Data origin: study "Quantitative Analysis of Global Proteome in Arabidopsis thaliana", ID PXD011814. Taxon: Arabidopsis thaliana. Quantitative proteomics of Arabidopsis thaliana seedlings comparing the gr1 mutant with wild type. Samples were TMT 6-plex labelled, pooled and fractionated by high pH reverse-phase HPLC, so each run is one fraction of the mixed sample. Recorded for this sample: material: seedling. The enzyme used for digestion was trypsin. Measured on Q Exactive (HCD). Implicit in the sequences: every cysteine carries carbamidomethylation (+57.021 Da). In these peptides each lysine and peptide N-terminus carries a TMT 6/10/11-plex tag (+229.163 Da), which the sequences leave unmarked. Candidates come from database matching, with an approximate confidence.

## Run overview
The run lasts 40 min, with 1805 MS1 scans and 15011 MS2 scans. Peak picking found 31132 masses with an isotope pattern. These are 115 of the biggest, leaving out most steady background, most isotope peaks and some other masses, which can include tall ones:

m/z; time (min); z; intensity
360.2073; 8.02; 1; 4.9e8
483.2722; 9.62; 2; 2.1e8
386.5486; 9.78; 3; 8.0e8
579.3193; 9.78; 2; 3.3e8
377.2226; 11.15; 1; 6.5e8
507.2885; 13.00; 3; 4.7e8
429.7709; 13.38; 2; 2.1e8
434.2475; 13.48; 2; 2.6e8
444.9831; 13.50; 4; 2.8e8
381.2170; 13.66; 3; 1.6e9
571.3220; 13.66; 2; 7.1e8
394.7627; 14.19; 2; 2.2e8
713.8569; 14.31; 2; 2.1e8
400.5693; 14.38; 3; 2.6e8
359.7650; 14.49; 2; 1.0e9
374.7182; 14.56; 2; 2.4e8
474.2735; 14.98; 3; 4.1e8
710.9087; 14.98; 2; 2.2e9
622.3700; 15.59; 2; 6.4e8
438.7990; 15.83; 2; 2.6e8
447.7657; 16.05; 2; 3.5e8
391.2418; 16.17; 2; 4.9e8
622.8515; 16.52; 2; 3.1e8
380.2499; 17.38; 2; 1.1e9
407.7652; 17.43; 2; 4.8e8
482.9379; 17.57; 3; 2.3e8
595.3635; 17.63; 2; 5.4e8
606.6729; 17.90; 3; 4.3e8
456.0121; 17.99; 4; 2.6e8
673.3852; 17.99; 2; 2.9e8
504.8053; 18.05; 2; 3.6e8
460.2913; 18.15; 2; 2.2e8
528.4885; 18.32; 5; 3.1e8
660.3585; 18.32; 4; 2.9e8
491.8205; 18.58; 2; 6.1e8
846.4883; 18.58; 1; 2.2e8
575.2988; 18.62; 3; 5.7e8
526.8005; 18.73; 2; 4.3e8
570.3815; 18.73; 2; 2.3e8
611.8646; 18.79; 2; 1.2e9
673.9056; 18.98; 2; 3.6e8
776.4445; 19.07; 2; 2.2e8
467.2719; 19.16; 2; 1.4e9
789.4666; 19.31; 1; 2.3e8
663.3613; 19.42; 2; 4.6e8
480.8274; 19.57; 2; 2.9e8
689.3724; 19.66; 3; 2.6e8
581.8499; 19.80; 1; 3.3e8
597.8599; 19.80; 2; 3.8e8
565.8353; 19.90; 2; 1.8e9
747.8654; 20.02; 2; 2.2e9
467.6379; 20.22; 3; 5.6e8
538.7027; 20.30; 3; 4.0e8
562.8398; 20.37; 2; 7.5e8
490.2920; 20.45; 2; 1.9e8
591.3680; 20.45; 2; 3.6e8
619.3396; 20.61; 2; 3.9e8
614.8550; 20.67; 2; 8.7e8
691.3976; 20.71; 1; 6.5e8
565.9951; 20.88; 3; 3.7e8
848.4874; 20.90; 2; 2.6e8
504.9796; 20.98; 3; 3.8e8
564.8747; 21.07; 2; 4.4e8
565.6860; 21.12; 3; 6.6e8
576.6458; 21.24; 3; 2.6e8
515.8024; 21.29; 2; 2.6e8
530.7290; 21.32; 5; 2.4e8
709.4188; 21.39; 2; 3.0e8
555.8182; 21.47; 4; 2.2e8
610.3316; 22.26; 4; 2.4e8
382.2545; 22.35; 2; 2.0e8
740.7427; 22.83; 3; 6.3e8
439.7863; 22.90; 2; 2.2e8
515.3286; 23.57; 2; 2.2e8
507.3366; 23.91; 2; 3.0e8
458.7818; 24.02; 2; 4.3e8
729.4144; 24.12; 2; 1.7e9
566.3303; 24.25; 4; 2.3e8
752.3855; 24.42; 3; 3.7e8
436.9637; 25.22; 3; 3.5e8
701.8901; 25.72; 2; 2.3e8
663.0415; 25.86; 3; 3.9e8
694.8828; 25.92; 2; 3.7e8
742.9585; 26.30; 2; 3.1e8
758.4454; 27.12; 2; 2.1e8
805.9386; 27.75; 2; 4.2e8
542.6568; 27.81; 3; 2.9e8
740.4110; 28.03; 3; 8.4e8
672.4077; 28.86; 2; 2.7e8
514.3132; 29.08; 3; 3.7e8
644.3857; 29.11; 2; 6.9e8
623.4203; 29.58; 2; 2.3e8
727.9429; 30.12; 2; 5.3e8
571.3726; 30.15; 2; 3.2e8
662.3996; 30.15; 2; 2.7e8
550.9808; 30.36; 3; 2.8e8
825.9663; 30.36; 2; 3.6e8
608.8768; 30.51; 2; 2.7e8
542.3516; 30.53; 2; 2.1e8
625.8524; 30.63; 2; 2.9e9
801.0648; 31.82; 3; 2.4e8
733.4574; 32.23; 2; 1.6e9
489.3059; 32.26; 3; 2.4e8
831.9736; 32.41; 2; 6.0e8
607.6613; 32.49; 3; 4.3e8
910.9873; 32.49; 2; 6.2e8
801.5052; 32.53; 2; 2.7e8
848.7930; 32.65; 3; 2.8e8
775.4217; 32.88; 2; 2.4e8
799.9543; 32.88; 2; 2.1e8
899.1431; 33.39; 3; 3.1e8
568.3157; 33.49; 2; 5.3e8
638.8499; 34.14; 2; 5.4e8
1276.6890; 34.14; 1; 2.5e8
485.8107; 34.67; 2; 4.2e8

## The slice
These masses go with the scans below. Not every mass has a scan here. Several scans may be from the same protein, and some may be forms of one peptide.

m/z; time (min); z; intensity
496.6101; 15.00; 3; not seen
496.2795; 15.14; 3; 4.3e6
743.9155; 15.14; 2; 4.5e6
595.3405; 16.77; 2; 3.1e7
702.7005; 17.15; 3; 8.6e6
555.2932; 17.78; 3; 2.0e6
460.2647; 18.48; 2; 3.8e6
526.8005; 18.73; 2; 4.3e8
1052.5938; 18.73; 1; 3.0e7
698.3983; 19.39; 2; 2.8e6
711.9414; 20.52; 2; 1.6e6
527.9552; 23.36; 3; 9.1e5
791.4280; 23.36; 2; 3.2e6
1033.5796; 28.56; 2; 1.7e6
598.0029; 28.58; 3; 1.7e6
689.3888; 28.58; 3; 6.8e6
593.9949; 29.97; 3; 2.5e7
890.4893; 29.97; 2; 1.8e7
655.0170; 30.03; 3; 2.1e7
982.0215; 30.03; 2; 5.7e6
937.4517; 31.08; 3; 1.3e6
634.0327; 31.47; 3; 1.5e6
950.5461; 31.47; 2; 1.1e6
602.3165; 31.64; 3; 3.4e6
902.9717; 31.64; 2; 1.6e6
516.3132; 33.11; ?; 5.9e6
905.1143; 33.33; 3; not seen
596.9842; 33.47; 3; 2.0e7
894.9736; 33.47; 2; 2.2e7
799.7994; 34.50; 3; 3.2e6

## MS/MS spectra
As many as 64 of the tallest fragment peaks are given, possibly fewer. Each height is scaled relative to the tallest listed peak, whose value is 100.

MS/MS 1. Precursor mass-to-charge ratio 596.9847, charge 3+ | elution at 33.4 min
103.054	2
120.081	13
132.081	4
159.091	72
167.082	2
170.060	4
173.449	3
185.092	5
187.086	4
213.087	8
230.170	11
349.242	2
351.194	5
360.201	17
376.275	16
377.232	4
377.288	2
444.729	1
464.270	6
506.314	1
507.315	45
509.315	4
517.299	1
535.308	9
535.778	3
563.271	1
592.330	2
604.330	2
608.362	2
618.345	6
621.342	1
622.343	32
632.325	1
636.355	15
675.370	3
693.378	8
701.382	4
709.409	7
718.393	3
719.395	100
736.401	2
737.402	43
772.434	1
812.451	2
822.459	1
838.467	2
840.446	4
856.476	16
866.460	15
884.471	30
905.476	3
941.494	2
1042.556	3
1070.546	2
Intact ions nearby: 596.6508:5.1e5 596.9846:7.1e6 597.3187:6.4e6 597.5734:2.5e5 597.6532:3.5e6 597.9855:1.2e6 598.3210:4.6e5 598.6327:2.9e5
Rank 1: FSATTFWPDMK
Assignment confidence: near certain
Source protein: Oxalate--CoA ligase (AAE3, Q9SMT7)
Fragment ions: 376.275 (y1); 507.315 (y2); 622.343 (y3); 719.395 (y4); 360.201 (y4 2+); 905.476 (y5); 464.270 (b2); 535.308 (b3); 636.355 (b4); 737.402 (b5); 884.471 (b6); 1070.546 (b7); 604.330 (y3-H2O); 701.382 (y4-H2O); 351.194 (y4-H2O 2+); 444.729 (y5-NH3 2+); 517.299 (b3-H2O); 618.345 (b4-H2O); 866.460 (b6-H2O); 349.242 (a1); 608.362 (a4); 709.409 (a5); 856.476 (a6); 1042.556 (a7); 185.092 (int PD-CO); 213.087 (int PD); 120.081 (immonium F); 159.091 (immonium W); 230.170 (tag ion)

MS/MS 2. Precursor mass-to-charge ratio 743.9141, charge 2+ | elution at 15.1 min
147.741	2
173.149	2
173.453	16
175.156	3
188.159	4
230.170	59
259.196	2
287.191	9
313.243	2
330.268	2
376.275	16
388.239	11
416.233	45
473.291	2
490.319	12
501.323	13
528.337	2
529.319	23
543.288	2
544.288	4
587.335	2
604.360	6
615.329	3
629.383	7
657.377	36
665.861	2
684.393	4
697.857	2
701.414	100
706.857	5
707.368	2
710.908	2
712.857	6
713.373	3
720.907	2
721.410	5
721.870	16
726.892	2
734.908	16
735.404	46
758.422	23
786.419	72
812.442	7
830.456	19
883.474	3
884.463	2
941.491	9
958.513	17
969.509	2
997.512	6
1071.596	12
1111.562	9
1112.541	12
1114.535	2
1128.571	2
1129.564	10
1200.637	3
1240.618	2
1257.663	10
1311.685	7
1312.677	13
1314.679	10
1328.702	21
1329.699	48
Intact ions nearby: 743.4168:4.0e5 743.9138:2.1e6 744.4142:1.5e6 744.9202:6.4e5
Rank 1: GEIQEPNNK
Assignment confidence: near certain
Source protein: Oxalate--CoA ligase (AAE3, Q9SMT7)
Fragment ions: 376.275 (y1); 490.319 (y2); 604.360 (y3); 701.414 (y4); 830.456 (y5); 958.513 (y6); 1071.596 (y7); 1200.637 (y8); 287.191 (b1); 416.233 (b2); 529.319 (b3); 657.377 (b4); 786.419 (b5); 883.474 (b6); 997.512 (b7); 1111.562 (b8); 473.291 (y2-NH3); 587.335 (y3-NH3); 684.393 (y4-NH3); 812.442 (y5-H2O); 941.491 (y6-NH3); 259.196 (a1); 388.239 (a2); 501.323 (a3); 629.383 (a4); 758.422 (a5); 734.908 (precursor-H2O 2+); 735.404 (precursor-NH3 2+); 230.170 (tag ion)

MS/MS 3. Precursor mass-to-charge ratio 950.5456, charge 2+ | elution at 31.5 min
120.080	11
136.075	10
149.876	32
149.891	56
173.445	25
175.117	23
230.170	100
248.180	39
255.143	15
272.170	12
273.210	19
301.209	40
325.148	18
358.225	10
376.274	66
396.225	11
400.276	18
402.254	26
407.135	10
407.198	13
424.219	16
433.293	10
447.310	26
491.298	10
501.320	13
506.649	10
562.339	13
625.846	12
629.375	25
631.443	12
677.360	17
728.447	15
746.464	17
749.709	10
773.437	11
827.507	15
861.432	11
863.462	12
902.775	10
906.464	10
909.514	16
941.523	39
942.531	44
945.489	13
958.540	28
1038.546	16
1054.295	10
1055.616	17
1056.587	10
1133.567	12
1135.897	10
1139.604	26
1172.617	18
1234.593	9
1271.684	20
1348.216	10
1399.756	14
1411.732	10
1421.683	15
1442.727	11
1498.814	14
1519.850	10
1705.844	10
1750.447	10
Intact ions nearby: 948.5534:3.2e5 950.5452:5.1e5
Rank 1: ATVQVVDLQVFAQPR
Assignment confidence: near certain
Source protein: Synaptotagmin-1 (SYT1, Q9SKR2)
Fragment ions: 175.117 (y1); 272.170 (y2); 958.540 (y8); 1172.617 (y10); 1271.684 (y11); 1399.756 (y12); 1498.814 (y13); 301.209 (b1); 402.254 (b2); 501.320 (b3); 629.375 (b4); 728.447 (b5); 827.507 (b6); 942.531 (b7); 1055.616 (b8); 255.143 (y2-NH3); 273.210 (a1); 941.523 (precursor-H2O 2+); 120.080 (immonium F); 230.170 (tag ion)

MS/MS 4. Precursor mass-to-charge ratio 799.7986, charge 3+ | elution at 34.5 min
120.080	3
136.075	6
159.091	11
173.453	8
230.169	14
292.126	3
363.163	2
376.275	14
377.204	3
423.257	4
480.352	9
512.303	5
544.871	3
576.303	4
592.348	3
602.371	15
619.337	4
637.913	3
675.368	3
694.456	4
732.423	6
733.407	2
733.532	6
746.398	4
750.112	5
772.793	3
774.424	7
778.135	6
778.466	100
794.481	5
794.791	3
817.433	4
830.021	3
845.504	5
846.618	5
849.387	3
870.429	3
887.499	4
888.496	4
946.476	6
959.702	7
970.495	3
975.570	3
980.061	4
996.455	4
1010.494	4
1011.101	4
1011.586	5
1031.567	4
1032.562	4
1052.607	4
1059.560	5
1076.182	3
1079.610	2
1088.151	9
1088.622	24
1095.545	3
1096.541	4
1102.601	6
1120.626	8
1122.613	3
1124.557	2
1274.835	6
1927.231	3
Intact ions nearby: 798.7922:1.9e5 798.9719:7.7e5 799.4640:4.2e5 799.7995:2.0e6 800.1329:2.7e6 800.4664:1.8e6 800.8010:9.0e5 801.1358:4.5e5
Rank 1: M[Oxidation]AQYAAELWELLKK
Assignment confidence: near certain
Source protein: Ferredoxin--NADP reductase, leaf isozyme 2, chloroplastic (LFNR2, Q8W493)
Fragment ions: 376.275 (y1); 733.532 (y2); 846.618 (y3); 959.702 (y4); 480.352 (y4 2+); 544.871 (y5 2+); 1274.835 (y6); 637.913 (y6 2+); 694.456 (y7 2+); 830.021 (y10 2+); 975.570 (y12 2+); 1011.101 (y13 2+); 377.204 (b1); 576.303 (b3); 1010.494 (b7); 512.303 (b3-CH4SO); 675.368 (b4-CH4SO); 746.398 (b5-CH4SO); 946.476 (b7-CH4SO); 1059.560 (b8-CH4SO); 778.466 (precursor-CH4SO 3+); 363.163 (int AQY); 136.075 (immonium Y); 159.091 (immonium W); 230.169 (tag ion)

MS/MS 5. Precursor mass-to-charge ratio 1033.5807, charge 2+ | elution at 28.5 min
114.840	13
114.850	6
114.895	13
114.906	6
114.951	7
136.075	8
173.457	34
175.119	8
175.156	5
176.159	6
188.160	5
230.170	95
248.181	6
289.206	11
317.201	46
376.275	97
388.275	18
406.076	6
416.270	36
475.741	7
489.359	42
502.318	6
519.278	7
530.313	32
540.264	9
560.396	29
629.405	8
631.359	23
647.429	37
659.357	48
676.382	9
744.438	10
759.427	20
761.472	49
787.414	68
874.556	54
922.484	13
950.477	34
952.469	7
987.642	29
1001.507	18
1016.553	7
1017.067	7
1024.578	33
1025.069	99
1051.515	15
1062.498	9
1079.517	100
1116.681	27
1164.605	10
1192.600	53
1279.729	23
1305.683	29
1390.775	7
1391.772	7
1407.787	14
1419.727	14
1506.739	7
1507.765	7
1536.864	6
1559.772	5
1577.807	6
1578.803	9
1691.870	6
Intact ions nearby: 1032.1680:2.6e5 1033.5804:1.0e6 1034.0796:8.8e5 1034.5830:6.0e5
Rank 1: SVNEQYEILNSAIK
Assignment confidence: near certain
Source protein: Glycerol-3-phosphate acyltransferase, chloroplastic (ATS1, Q43307)
Fragment ions: 376.275 (y1); 489.359 (y2); 560.396 (y3); 647.429 (y4); 761.472 (y5); 874.556 (y6); 987.642 (y7); 1116.681 (y8); 1279.729 (y9); 1407.787 (y10); 1536.864 (y11); 317.201 (b1); 416.270 (b2); 530.313 (b3); 659.357 (b4); 787.414 (b5); 950.477 (b6); 1079.517 (b7); 1192.600 (b8); 1305.683 (b9); 1419.727 (b10); 1577.807 (b12); 744.438 (y5-NH3); 1390.775 (y10-NH3); 1062.498 (b7-NH3); 1559.772 (b12-H2O); 289.206 (a1); 388.275 (a2); 502.318 (a3); 631.359 (a4); 922.484 (a6); 1164.605 (a8); 1024.578 (precursor-H2O 2+); 1025.069 (precursor-NH3 2+); 519.278 (int YEIL); 136.075 (immonium Y); 230.170 (tag ion); 1391.772 (y10-NH3 isotope); 1578.803 (b12 isotope)

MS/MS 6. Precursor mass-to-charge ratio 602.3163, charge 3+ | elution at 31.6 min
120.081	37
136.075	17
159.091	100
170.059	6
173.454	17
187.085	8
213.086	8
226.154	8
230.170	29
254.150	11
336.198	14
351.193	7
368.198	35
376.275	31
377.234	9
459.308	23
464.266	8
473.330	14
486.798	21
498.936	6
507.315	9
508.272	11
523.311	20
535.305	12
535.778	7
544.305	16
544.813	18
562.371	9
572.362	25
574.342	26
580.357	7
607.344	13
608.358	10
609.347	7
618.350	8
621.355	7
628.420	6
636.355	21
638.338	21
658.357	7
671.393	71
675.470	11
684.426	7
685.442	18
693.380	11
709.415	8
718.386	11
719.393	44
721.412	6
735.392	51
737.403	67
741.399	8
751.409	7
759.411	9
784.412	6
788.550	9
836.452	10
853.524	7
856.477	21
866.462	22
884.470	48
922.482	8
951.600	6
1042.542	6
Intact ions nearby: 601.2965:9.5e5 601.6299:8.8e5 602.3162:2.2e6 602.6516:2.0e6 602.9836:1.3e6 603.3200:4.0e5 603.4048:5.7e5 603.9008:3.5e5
Relative to scan 1, the neutral mass is about 15.99 Da heavier. The peaks in common include scan 1's b2, b3, b4, b5, b6 and y1. Moved by the same mass, divided by the ion's charge: that scan's y2 to 523.311, y3 to 638.338, y4 to 735.392, y4 2+ to 368.198.
Rank 1: FSATTFWPDM[Oxidation]K
Assignment confidence: near certain
Source protein: Oxalate--CoA ligase (AAE3, Q9SMT7)
Fragment ions: 376.275 (y1); 523.311 (y2); 638.338 (y3); 735.392 (y4); 368.198 (y4 2+); 377.234 (b1); 464.266 (b2); 535.305 (b3); 636.355 (b4); 737.403 (b5); 884.470 (b6); 574.342 (y3-CH4SO); 671.393 (y4-CH4SO); 336.198 (y4-CH4SO 2+); 618.350 (b4-H2O); 719.393 (b5-H2O); 866.462 (b6-H2O); 507.315 (a3); 608.358 (a4); 856.477 (a6); 213.086 (int PD); 120.081 (immonium F); 159.091 (immonium W); 230.170 (tag ion)

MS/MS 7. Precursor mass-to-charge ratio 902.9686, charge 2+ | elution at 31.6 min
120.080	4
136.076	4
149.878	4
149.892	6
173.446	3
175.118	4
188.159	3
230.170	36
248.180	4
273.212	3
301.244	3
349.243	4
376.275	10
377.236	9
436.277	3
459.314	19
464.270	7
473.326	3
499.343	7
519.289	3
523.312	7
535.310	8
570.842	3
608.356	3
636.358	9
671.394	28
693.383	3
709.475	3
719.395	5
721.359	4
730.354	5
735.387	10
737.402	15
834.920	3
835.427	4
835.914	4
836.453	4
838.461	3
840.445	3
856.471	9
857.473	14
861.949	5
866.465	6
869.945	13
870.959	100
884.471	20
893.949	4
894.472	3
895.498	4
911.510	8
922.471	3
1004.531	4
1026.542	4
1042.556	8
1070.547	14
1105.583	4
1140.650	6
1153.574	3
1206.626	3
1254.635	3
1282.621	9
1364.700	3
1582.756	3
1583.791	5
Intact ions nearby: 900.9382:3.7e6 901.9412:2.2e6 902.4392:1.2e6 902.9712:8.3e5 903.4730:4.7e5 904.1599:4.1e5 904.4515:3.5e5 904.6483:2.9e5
The same neutral mass as scan 6, in a different charge state and at about the same time. The peaks in common include scan 6's b2, b3, b4, b5, b6, y1, y2 and y4.
Rank 1: FSATTFWPDM[Oxidation]K
Assignment confidence: near certain
Source protein: Oxalate--CoA ligase (AAE3, Q9SMT7)
Fragment ions: 376.275 (y1); 523.312 (y2); 735.387 (y4); 377.236 (b1); 464.270 (b2); 535.310 (b3); 636.358 (b4); 737.402 (b5); 884.471 (b6); 1070.547 (b7); 1282.621 (b9); 459.314 (y2-CH4SO); 671.394 (y4-CH4SO); 857.473 (y5-CH4SO); 1105.583 (y7-CH4SO); 1206.626 (y8-CH4SO); 1364.700 (y10-CH4SO); 719.395 (b5-H2O); 866.465 (b6-H2O); 349.243 (a1); 436.277 (a2); 608.356 (a4); 856.471 (a6); 1042.556 (a7); 1254.635 (a9); 120.080 (immonium F); 230.170 (tag ion)

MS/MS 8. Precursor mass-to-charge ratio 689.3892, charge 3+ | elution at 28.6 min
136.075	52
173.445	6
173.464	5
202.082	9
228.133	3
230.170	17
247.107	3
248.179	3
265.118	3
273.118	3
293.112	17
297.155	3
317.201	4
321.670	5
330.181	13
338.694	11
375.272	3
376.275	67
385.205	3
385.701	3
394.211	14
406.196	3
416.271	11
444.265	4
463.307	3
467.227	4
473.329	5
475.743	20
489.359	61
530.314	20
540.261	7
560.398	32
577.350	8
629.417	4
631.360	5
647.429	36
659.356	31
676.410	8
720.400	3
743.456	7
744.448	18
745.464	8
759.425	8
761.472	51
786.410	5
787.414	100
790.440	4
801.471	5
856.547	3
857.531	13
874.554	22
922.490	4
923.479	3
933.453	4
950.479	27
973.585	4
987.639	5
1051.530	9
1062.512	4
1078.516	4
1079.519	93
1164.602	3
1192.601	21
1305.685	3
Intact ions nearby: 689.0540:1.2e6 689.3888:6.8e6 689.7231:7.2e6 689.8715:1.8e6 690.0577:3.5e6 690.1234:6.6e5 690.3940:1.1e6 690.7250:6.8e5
Same neutral mass as scan 5, in a different charge state and at about the same time. The peaks in common include scan 5's b9, y1, y2, y3, y4, y5, y6 and y7.
Rank 1: SVNEQYEILNSAIK
Assignment confidence: near certain
Source protein: Glycerol-3-phosphate acyltransferase, chloroplastic (ATS1, Q43307)
Fragment ions: 376.275 (y1); 489.359 (y2); 560.398 (y3); 647.429 (y4); 761.472 (y5); 874.554 (y6); 987.639 (y7); 317.201 (b1); 416.271 (b2); 530.314 (b3); 659.356 (b4); 787.414 (b5); 950.479 (b6); 1079.519 (b7); 1192.601 (b8); 1305.685 (b9); 629.417 (y4-H2O); 743.456 (y5-H2O); 744.448 (y5-NH3); 856.547 (y6-H2O); 857.531 (y6-NH3); 933.453 (b6-NH3); 631.360 (a4); 1051.530 (a7); 1164.602 (a8); 202.082 (int NS); 228.133 (int LN); 265.118 (int YE-CO); 273.118 (int NSA); 293.112 (int YE); 406.196 (int YEI); 136.075 (immonium Y); 230.170 (tag ion)

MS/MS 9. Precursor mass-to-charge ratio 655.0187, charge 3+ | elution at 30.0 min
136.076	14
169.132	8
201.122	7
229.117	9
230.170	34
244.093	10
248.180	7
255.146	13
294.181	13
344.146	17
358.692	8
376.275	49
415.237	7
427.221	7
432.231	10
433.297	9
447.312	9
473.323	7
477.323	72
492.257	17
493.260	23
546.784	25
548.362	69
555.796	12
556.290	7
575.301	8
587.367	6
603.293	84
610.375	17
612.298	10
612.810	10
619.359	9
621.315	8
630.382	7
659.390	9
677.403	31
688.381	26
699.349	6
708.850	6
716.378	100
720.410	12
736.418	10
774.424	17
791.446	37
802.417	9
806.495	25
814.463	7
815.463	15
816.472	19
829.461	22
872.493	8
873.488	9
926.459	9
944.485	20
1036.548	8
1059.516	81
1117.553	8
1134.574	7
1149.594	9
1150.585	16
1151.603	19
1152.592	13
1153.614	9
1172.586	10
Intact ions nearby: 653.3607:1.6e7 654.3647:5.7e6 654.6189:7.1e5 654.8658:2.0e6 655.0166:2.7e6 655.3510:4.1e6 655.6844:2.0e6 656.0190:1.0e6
Rank 1: SDGNILDDLNEATK
Assignment confidence: near certain
Source protein: Protein COLD-REGULATED 15B, chloroplastic (COR15B, Q9SIN5)
Fragment ions: 376.275 (y1); 477.323 (y2); 548.362 (y3); 677.403 (y4); 791.446 (y5); 1134.574 (y8); 432.231 (b2); 603.293 (b4); 716.378 (b5); 829.461 (b6); 944.485 (b7); 1059.516 (b8); 659.390 (y4-H2O); 774.424 (y5-NH3); 1117.553 (y8-NH3); 699.349 (b5-NH3); 575.301 (a4); 688.381 (a5); 201.122 (int LD-CO); 229.117 (int LD); 244.093 (int NE); 344.146 (int LDD); 230.170 (tag ion)

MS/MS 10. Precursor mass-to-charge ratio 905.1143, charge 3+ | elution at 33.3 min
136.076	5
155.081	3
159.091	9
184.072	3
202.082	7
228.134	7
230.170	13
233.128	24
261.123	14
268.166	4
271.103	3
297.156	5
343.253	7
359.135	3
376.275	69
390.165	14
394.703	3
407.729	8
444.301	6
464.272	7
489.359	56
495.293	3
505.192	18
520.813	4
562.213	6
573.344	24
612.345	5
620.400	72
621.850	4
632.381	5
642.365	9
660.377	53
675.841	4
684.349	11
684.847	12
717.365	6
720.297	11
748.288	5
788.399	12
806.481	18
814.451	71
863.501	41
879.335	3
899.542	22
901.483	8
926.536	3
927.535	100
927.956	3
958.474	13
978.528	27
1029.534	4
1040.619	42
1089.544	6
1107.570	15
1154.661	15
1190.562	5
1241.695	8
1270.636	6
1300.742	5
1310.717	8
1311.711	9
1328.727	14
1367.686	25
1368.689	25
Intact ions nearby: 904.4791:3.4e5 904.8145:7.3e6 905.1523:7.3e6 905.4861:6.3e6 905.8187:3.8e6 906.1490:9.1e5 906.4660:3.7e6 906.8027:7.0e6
Rank 1: SAAEEALQSFSGVTM[Oxidation]PNAEQPFR selected as M+1
Assignment confidence: long shot
Source protein: Polyadenylate-binding protein RBP47A (RBP47A, F4I3B3), if the peptide is right
Fragment ions: 958.474 (y8); 717.365 (b5); 788.399 (b6); 901.483 (b7); 1029.534 (b8); 230.170 (tag ion)

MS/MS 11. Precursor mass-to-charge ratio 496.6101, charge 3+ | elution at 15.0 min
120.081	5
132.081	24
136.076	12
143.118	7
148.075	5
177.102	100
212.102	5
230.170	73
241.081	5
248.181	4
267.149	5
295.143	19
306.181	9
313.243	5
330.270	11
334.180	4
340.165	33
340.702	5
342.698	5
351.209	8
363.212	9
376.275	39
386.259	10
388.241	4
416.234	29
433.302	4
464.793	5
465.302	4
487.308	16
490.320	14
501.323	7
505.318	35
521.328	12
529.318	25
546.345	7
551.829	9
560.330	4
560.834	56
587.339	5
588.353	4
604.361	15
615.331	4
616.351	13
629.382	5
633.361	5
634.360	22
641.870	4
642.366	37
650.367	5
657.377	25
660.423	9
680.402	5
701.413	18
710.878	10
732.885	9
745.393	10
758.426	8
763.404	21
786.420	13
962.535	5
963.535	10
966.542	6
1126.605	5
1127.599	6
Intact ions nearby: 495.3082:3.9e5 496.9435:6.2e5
Rank 1: GEIQEPNNK selected as M+1
Assignment confidence: very likely
Source protein: Oxalate--CoA ligase (AAE3, Q9SMT7)
Fragment ions: 376.275 (y1); 490.320 (y2); 604.361 (y3); 701.413 (y4); 351.209 (y4 2+); 416.234 (b2); 529.318 (b3); 657.377 (b4); 786.420 (b5); 587.339 (y3-NH3); 342.698 (y4-NH3 2+); 388.241 (a2); 501.323 (a3); 629.382 (a4); 758.426 (a5); 230.170 (tag ion)

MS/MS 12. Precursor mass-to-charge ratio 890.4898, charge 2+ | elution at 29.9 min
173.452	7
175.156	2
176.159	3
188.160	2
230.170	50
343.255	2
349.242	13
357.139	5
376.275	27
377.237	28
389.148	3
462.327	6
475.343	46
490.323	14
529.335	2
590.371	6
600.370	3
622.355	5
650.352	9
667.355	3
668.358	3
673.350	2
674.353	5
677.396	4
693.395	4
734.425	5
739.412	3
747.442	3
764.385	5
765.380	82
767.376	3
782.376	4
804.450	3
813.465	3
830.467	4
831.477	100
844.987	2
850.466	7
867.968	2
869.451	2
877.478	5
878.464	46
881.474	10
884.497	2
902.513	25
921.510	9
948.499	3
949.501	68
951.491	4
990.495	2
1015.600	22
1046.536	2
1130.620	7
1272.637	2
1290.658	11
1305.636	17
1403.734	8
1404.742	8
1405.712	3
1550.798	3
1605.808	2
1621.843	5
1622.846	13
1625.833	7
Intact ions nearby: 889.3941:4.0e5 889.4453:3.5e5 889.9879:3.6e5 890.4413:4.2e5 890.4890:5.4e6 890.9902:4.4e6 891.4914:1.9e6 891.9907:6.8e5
Rank 1: FLCDLAPGSDVK
Assignment confidence: near certain
Source protein: Ferredoxin--NADP reductase, leaf isozyme 2, chloroplastic (LFNR2, Q8W493)
Fragment ions: 376.275 (y1); 475.343 (y2); 590.371 (y3); 677.396 (y4); 734.425 (y5); 831.477 (y6); 902.513 (y7); 1015.600 (y8); 1130.620 (y9); 1290.658 (y10); 1403.734 (y11); 377.237 (b1); 490.323 (b2); 650.352 (b3); 765.380 (b4); 878.464 (b5); 949.501 (b6); 1305.636 (b10); 813.465 (y6-H2O); 884.497 (y7-H2O); 1272.637 (y10-H2O); 349.242 (a1); 462.327 (a2); 622.355 (a3); 850.466 (a5); 921.510 (a6); 357.139 (int PGSD); 389.148 (int LCD); 230.170 (tag ion); 1404.742 (y11 isotope)

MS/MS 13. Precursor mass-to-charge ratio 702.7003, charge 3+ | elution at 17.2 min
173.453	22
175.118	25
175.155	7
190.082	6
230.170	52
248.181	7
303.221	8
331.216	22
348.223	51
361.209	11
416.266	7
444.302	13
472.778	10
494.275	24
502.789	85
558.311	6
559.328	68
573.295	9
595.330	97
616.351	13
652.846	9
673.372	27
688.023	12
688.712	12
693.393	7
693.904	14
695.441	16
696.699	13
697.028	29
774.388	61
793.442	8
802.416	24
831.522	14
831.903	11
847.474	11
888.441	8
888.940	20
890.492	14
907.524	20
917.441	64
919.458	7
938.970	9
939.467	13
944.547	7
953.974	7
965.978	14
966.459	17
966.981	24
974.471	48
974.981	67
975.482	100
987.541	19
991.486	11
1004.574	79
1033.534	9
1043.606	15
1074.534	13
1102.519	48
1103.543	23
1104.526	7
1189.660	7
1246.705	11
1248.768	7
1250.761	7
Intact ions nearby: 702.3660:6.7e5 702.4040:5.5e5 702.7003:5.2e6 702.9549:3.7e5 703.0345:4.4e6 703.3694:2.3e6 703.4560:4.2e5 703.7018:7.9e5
Rank 1: TLDGGEDGQPPDKYR
Assignment confidence: near certain
Source protein: Synaptotagmin-1 (SYT1, Q9SKR2)
Fragment ions: 175.118 (y1); 695.441 (y3); 348.223 (y3 2+); 907.524 (y5); 1004.574 (y6); 502.789 (y6 2+); 1189.660 (y8); 595.330 (y8 2+); 652.846 (y9 2+); 774.388 (y12 2+); 831.903 (y13 2+); 888.441 (y14 2+); 331.216 (b1); 444.302 (b2); 559.328 (b3); 616.351 (b4); 673.372 (b5); 802.416 (b6); 917.441 (b7); 974.471 (b8); 1102.519 (b9); 793.442 (y4-NH3); 890.492 (y5-NH3); 987.541 (y6-NH3); 494.275 (y6-NH3 2+); 558.311 (y7-NH3 2+); 303.221 (a1); 1074.534 (a9); 696.699 (precursor-H2O 3+); 697.028 (precursor-NH3 3+); 230.170 (tag ion)

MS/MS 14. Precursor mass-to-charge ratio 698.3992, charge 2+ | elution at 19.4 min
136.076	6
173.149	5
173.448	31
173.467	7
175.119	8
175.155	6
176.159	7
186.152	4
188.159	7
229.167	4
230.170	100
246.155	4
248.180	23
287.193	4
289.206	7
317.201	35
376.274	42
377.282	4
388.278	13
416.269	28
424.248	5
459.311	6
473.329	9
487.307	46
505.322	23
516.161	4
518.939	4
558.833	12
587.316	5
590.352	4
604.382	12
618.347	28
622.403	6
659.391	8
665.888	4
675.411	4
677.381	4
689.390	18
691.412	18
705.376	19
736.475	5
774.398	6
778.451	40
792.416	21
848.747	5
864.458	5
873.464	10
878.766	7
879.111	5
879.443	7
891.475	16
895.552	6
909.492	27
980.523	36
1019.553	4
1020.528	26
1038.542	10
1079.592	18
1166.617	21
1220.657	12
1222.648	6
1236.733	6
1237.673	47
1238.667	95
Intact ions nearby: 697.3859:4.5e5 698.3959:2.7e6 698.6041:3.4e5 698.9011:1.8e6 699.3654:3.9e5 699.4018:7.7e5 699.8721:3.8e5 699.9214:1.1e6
Rank 1: SVAMSSVEK
Assignment confidence: near certain
Source protein: Protein BOLA1, chloroplastic (BOLA1, Q682I1)
Fragment ions: 376.274 (y1); 505.322 (y2); 604.382 (y3); 691.412 (y4); 778.451 (y5); 909.492 (y6); 980.523 (y7); 1079.592 (y8); 317.201 (b1); 416.269 (b2); 487.307 (b3); 618.347 (b4); 705.376 (b5); 792.416 (b6); 891.475 (b7); 1020.528 (b8); 774.398 (b6-H2O); 873.464 (b7-H2O); 289.206 (a1); 388.278 (a2); 459.311 (a3); 590.352 (a4); 677.381 (a5); 689.390 (precursor-H2O 2+); 230.170 (tag ion)

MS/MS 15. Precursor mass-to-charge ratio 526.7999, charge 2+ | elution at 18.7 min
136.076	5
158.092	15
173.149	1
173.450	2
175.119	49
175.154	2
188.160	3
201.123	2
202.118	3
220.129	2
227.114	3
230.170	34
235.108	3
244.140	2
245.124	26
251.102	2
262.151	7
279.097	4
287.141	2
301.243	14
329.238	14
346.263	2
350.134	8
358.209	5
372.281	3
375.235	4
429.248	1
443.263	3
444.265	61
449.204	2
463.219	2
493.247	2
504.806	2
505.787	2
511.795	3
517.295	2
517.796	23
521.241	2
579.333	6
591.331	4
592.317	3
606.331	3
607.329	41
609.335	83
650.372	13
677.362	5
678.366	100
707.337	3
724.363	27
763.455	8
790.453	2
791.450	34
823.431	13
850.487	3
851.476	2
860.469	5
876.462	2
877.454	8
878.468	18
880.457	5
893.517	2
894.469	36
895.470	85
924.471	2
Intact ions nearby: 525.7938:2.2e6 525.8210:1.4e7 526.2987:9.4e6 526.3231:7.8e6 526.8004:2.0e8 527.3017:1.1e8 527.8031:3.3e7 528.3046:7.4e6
Rank 1: VDYAISR
Assignment confidence: near certain
Source protein: Ferredoxin--NADP reductase, leaf isozyme 2, chloroplastic (LFNR2, Q8W493)
Fragment ions: 175.119 (y1); 262.151 (y2); 375.235 (y3); 609.335 (y5); 724.363 (y6); 329.238 (b1); 444.265 (b2); 607.329 (b3); 678.366 (b4); 791.450 (b5); 158.092 (y1-NH3); 244.140 (y2-H2O); 245.124 (y2-NH3); 358.209 (y3-NH3); 429.248 (y4-NH3); 591.331 (y5-H2O); 707.337 (y6-NH3); 860.469 (b6-H2O); 301.243 (a1); 579.333 (a3); 650.372 (a4); 763.455 (a5); 517.796 (precursor-H2O 2+); 201.123 (int IS); 235.108 (int YA); 251.102 (int DY-CO); 279.097 (int DY); 350.134 (int DYA); 463.219 (int DYAI); 136.076 (immonium Y); 230.170 (tag ion)

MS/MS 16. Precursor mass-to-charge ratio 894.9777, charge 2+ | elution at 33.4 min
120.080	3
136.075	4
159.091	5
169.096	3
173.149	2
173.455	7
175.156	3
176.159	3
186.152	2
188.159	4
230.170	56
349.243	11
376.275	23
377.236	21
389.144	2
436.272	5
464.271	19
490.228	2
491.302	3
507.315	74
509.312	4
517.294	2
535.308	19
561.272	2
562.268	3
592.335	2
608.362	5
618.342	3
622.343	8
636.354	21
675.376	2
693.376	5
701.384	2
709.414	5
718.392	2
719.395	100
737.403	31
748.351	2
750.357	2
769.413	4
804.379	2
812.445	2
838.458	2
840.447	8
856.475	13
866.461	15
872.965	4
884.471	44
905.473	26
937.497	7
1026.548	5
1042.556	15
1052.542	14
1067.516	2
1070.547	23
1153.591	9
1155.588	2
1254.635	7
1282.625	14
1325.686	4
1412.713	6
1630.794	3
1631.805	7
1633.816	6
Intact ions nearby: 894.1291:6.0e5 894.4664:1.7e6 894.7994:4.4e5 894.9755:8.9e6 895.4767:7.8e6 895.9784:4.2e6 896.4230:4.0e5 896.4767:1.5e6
The same neutral mass as scan 1, in a different charge state and at about the same time. Shared peaks include that scan's b5, b6, b7, y1, y2, y3, y4 and y5.
Rank 1: FSATTFWPDMK
Assignment confidence: very likely
Source protein: Oxalate--CoA ligase (AAE3, Q9SMT7)
Fragment ions: 376.275 (y1); 507.315 (y2); 622.343 (y3); 719.395 (y4); 905.473 (y5); 1052.542 (y6); 1153.591 (y7); 1254.635 (y8); 1325.686 (y9); 1412.713 (y10); 377.236 (b1); 464.271 (b2); 535.308 (b3); 636.354 (b4); 737.403 (b5); 884.471 (b6); 1070.547 (b7); 1282.625 (b9); 701.384 (y4-H2O); 517.294 (b3-H2O); 618.342 (b4-H2O); 866.461 (b6-H2O); 349.243 (a1); 436.272 (a2); 608.362 (a4); 856.475 (a6); 1042.556 (a7); 120.080 (immonium F); 159.091 (immonium W); 230.170 (tag ion)

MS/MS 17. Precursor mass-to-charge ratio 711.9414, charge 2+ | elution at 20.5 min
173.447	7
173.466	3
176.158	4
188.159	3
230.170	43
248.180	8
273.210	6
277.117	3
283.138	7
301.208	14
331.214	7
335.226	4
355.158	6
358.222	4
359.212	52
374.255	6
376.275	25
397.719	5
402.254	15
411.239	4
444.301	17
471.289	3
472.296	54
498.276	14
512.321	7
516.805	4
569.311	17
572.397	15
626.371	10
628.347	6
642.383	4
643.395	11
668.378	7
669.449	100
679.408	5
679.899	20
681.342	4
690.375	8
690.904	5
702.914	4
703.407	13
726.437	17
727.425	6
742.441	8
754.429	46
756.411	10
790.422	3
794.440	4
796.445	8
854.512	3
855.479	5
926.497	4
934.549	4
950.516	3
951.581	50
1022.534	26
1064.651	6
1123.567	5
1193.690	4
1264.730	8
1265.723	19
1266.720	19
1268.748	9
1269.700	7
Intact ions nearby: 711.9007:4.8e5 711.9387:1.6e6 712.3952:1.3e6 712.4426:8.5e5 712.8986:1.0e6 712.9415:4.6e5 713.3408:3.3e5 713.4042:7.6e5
Rank 1: ELPGQPPVK
Assignment confidence: near certain
Source protein: Serine carboxypeptidase-like 34 (SCPL34, Q0WPR4)
Fragment ions: 376.275 (y1); 572.397 (y3); 669.449 (y4); 335.226 (y4 2+); 951.581 (y7); 359.212 (b1); 472.296 (b2); 626.371 (b4); 754.429 (b5); 934.549 (y7-NH3); 331.214 (a1); 444.301 (a2); 726.437 (a5); 283.138 (int PGQ); 230.170 (tag ion)

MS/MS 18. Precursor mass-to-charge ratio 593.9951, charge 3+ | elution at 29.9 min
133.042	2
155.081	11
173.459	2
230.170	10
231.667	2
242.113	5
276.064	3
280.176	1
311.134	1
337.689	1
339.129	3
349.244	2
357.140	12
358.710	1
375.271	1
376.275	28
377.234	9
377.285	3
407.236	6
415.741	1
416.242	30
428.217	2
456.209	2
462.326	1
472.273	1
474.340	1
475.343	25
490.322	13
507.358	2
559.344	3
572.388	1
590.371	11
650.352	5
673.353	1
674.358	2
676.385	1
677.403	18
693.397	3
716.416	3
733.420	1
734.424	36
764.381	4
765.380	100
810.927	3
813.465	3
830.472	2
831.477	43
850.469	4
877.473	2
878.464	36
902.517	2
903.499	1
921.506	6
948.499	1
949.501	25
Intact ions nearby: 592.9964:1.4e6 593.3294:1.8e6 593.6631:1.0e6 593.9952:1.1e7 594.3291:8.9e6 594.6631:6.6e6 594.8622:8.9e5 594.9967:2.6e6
The same neutral mass as scan 12, in a different charge state and at about the same time. The peaks in common include scan 12's b6, y1, y2, y3, y4, y5, y6 and y7.
Rank 1: FLCDLAPGSDVK
Assignment confidence: near certain
Source protein: Ferredoxin--NADP reductase, leaf isozyme 2, chloroplastic (LFNR2, Q8W493)
Fragment ions: 376.275 (y1); 475.343 (y2); 590.371 (y3); 677.403 (y4); 734.424 (y5); 831.477 (y6); 416.242 (y6 2+); 902.517 (y7); 377.234 (b1); 490.322 (b2); 650.352 (b3); 765.380 (b4); 878.464 (b5); 949.501 (b6); 716.416 (y5-H2O); 358.710 (y5-H2O 2+); 813.465 (y6-H2O); 407.236 (y6-H2O 2+); 349.244 (a1); 462.326 (a2); 850.469 (a5); 921.506 (a6); 155.081 (int PG); 242.113 (int PGS); 276.064 (int CD); 357.140 (int PGSD); 456.209 (int PGSDV); 133.042 (immonium C(cam)); 230.170 (tag ion)

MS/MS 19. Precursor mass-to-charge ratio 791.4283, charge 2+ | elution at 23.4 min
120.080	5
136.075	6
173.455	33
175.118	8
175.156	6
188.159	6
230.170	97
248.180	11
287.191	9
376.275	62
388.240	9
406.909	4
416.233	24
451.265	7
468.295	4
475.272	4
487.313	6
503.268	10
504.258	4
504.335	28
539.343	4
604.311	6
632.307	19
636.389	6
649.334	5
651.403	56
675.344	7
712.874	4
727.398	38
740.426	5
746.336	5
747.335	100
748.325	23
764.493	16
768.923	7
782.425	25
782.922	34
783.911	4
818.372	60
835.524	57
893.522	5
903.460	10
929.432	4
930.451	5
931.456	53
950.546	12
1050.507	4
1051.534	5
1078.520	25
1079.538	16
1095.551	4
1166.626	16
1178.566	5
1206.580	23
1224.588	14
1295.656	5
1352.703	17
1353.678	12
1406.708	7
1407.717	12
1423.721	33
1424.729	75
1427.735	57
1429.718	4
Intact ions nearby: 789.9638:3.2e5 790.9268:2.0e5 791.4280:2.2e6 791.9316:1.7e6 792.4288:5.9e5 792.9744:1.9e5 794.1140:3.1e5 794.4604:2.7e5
Rank 1: GESEDAIFQK
Assignment confidence: near certain
Source protein: DNA damage-repair/toleration protein DRT100 (DRT100, Q00874)
Fragment ions: 376.275 (y1); 504.335 (y2); 651.403 (y3); 764.493 (y4); 835.524 (y5); 950.546 (y6); 1166.626 (y8); 1295.656 (y9); 287.191 (b1); 416.233 (b2); 503.268 (b3); 632.307 (b4); 747.335 (b5); 818.372 (b6); 931.456 (b7); 1078.520 (b8); 1206.580 (b9); 487.313 (y2-NH3); 388.240 (a2); 475.272 (a3); 604.311 (a4); 903.460 (a7); 782.425 (precursor-H2O 2+); 782.922 (precursor-NH3 2+); 120.080 (immonium F); 230.170 (tag ion)

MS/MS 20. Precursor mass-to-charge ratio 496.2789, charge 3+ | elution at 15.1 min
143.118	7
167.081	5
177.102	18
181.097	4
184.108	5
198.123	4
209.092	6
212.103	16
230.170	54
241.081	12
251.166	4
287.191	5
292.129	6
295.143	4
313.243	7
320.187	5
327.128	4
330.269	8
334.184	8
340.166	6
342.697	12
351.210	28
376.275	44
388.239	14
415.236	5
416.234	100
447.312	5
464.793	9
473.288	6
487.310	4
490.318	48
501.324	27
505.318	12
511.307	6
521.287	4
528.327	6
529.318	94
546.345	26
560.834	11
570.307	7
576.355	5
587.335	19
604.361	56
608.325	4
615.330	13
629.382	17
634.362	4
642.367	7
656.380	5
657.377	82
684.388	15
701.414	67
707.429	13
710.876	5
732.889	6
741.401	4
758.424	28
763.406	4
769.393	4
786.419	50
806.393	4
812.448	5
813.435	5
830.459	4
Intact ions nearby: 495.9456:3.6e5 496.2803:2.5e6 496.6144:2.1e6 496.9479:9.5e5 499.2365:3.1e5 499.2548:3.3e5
Same neutral mass as scan 2, in a different charge state and at about the same time. Recurring here: scan 2's b3, b4, b5, y1, y2, y3, y4 and y5.
Rank 1: GEIQEPNNK
Assignment confidence: near certain
Source protein: Oxalate--CoA ligase (AAE3, Q9SMT7)
Fragment ions: 376.275 (y1); 490.318 (y2); 604.361 (y3); 701.414 (y4); 351.210 (y4 2+); 830.459 (y5); 287.191 (b1); 416.234 (b2); 529.318 (b3); 657.377 (b4); 786.419 (b5); 473.288 (y2-NH3); 587.335 (y3-NH3); 684.388 (y4-NH3); 342.697 (y4-NH3 2+); 812.448 (y5-H2O); 813.435 (y5-NH3); 511.307 (b3-H2O); 769.393 (b5-NH3); 388.239 (a2); 501.324 (a3); 629.382 (a4); 758.424 (a5); 184.108 (int PN-CO); 212.103 (int PN); 230.170 (tag ion)

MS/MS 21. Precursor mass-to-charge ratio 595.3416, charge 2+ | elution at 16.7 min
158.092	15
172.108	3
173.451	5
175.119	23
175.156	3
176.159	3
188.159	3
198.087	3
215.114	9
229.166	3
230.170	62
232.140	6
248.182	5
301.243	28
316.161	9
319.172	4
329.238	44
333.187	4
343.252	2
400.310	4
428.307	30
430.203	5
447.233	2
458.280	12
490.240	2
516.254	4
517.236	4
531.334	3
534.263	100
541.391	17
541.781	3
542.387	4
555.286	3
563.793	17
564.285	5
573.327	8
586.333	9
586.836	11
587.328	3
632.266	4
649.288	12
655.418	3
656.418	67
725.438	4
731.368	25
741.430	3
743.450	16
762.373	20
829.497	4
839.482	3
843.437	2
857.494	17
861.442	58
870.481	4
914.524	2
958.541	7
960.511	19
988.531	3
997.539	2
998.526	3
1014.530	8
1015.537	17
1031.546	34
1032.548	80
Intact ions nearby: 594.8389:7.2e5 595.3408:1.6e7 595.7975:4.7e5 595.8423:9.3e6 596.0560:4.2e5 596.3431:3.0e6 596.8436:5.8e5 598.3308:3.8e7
Rank 1: VVIDSNTGR
Assignment confidence: near certain
Source protein: Polyadenylate-binding protein RBP47A (RBP47A, F4I3B3) (or a close relative)
Fragment ions: 175.119 (y1); 232.140 (y2); 333.187 (y3); 447.233 (y4); 534.263 (y5); 649.288 (y6); 762.373 (y7); 861.442 (y8); 329.238 (b1); 428.307 (b2); 541.391 (b3); 656.418 (b4); 743.450 (b5); 857.494 (b6); 958.541 (b7); 158.092 (y1-NH3); 215.114 (y2-NH3); 316.161 (y3-NH3); 430.203 (y4-NH3); 516.254 (y5-H2O); 517.236 (y5-NH3); 632.266 (y6-NH3); 843.437 (y8-H2O); 725.438 (b5-H2O); 839.482 (b6-H2O); 998.526 (b8-NH3); 301.243 (a1); 400.310 (a2); 829.497 (a6); 586.333 (precursor-H2O 2+); 230.170 (tag ion); 586.836 (precursor-H2O 2+ isotope)

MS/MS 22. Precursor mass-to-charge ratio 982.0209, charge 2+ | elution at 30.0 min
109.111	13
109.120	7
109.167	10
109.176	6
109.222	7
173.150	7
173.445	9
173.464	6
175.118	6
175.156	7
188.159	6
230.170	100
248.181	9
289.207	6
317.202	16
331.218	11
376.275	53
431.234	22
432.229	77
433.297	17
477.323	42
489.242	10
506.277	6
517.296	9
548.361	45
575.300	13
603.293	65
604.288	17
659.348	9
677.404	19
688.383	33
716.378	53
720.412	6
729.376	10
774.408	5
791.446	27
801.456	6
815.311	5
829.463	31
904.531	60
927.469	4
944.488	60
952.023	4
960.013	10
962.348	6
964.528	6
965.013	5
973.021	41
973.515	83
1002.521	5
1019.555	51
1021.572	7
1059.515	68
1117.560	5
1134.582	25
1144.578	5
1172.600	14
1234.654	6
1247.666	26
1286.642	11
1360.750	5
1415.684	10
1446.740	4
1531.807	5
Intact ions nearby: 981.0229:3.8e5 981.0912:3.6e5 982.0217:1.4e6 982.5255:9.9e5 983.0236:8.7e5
The same neutral mass as scan 9, in a different charge state and at about the same time. Recurring here: scan 9's b7, b8, y1, y2, y3, y4, y5 and y8.
Rank 1: SDGNILDDLNEATK
Assignment confidence: near certain
Source protein: Protein COLD-REGULATED 15B, chloroplastic (COR15B, Q9SIN5)
Fragment ions: 376.275 (y1); 477.323 (y2); 548.361 (y3); 677.404 (y4); 791.446 (y5); 904.531 (y6); 1019.555 (y7); 1134.582 (y8); 1247.666 (y9); 1360.750 (y10); 1531.807 (y12); 317.202 (b1); 432.229 (b2); 603.293 (b4); 716.378 (b5); 829.463 (b6); 944.488 (b7); 1059.515 (b8); 1172.600 (b9); 1286.642 (b10); 1415.684 (b11); 1002.521 (y7-NH3); 1117.560 (y8-NH3); 927.469 (b7-NH3); 289.207 (a1); 575.300 (a4); 688.383 (a5); 973.021 (precursor-H2O 2+); 973.515 (precursor-NH3 2+); 230.170 (tag ion)

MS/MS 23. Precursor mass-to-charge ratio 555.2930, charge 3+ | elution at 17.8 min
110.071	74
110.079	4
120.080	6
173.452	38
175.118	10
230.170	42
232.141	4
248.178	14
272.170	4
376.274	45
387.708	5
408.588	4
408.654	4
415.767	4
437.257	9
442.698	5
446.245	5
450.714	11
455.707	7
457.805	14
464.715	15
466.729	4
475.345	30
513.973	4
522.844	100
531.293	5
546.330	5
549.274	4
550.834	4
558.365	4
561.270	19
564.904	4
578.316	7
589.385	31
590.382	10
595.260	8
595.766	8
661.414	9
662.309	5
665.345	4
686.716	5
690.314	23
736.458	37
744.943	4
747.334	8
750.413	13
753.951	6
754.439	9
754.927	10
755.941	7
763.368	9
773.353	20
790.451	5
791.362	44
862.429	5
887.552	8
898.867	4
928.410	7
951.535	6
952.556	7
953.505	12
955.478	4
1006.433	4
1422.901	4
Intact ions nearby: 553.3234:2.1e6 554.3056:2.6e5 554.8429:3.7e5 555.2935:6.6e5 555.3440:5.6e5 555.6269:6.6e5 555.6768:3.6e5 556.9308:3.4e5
Rank 1: TDDETHFNVK
Assignment confidence: near certain
Source protein: Protein BOLA1, chloroplastic (BOLA1, Q682I1)
Fragment ions: 376.274 (y1); 475.345 (y2); 589.385 (y3); 736.458 (y4); 437.257 (y5 2+); 446.245 (b2); 561.270 (b3); 690.314 (b4); 791.362 (b5); 928.410 (b6); 464.715 (b6 2+); 595.260 (b8 2+); 773.353 (b5-H2O); 455.707 (b6-H2O 2+); 763.368 (a5); 110.071 (immonium H); 120.080 (immonium F); 230.170 (tag ion); 595.766 (b8 2+ isotope)

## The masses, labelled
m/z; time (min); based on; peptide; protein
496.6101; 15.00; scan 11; GEIQEPNNK selected as M+1; AAE3
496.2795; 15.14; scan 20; GEIQEPNNK; AAE3
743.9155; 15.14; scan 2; GEIQEPNNK; AAE3
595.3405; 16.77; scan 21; VVIDSNTGR; RBP47A (or a close relative)
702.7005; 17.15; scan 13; TLDGGEDGQPPDKYR; SYT1
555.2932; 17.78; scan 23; TDDETHFNVK; BOLA1
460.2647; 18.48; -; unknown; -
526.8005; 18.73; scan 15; VDYAISR; LFNR2
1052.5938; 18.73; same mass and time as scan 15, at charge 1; VDYAISR; LFNR2
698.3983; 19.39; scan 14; SVAMSSVEK; BOLA1
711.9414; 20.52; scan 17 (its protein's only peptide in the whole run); ELPGQPPVK; SCPL34 (rests on one peptide)
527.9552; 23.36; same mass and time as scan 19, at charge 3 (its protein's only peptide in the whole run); GESEDAIFQK; DRT100 (rests on one peptide)
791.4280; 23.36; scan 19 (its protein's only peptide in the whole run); GESEDAIFQK; DRT100 (rests on one peptide)
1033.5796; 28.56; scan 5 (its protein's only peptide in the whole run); SVNEQYEILNSAIK; ATS1 (rests on one peptide)
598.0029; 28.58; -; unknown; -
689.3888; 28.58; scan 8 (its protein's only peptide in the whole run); SVNEQYEILNSAIK; ATS1 (rests on one peptide)
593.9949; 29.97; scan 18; FLCDLAPGSDVK; LFNR2
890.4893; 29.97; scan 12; FLCDLAPGSDVK; LFNR2
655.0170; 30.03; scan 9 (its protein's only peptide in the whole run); SDGNILDDLNEATK; COR15B (rests on one peptide)
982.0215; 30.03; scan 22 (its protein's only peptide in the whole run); SDGNILDDLNEATK; COR15B (rests on one peptide)
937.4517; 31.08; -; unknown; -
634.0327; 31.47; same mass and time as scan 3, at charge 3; ATVQVVDLQVFAQPR; SYT1
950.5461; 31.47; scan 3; ATVQVVDLQVFAQPR; SYT1
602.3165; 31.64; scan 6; FSATTFWPDM[Oxidation]K; AAE3
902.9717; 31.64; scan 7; FSATTFWPDM[Oxidation]K; AAE3
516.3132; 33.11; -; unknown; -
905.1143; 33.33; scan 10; SAAEEALQSFSGVTM[Oxidation]PNAEQPFR selected as M+1 (only a guess); RBP47A, if the peptide is right
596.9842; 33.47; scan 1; FSATTFWPDMK; AAE3
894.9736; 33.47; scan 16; FSATTFWPDMK; AAE3
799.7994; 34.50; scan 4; M[Oxidation]AQYAAELWELLKK; LFNR2

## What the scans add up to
- Scans 1, 2, 6, 7, 11, 16 and 20: 2 peptides of Oxalate--CoA ligase (AAE3, Q9SMT7). These scans cover residues 240-250 and 352-360 of its 514 residues.
- Scans 3 and 13: 2 peptides of Synaptotagmin-1 (SYT1, Q9SKR2). These scans cover residues 165-179 and 367-381 of its 541 residues.
- Scans 4, 12, 15 and 18: 3 peptides of Ferredoxin--NADP reductase, leaf isozyme 2, chloroplastic (LFNR2, Q8W493). These scans cover residues 190-201, 284-290 and 306-319 of its 369 residues.
- Scans 14 and 23: 2 peptides of Protein BOLA1, chloroplastic (BOLA1, Q682I1). These scans cover residues 49-57 and 104-113 of its 160 residues.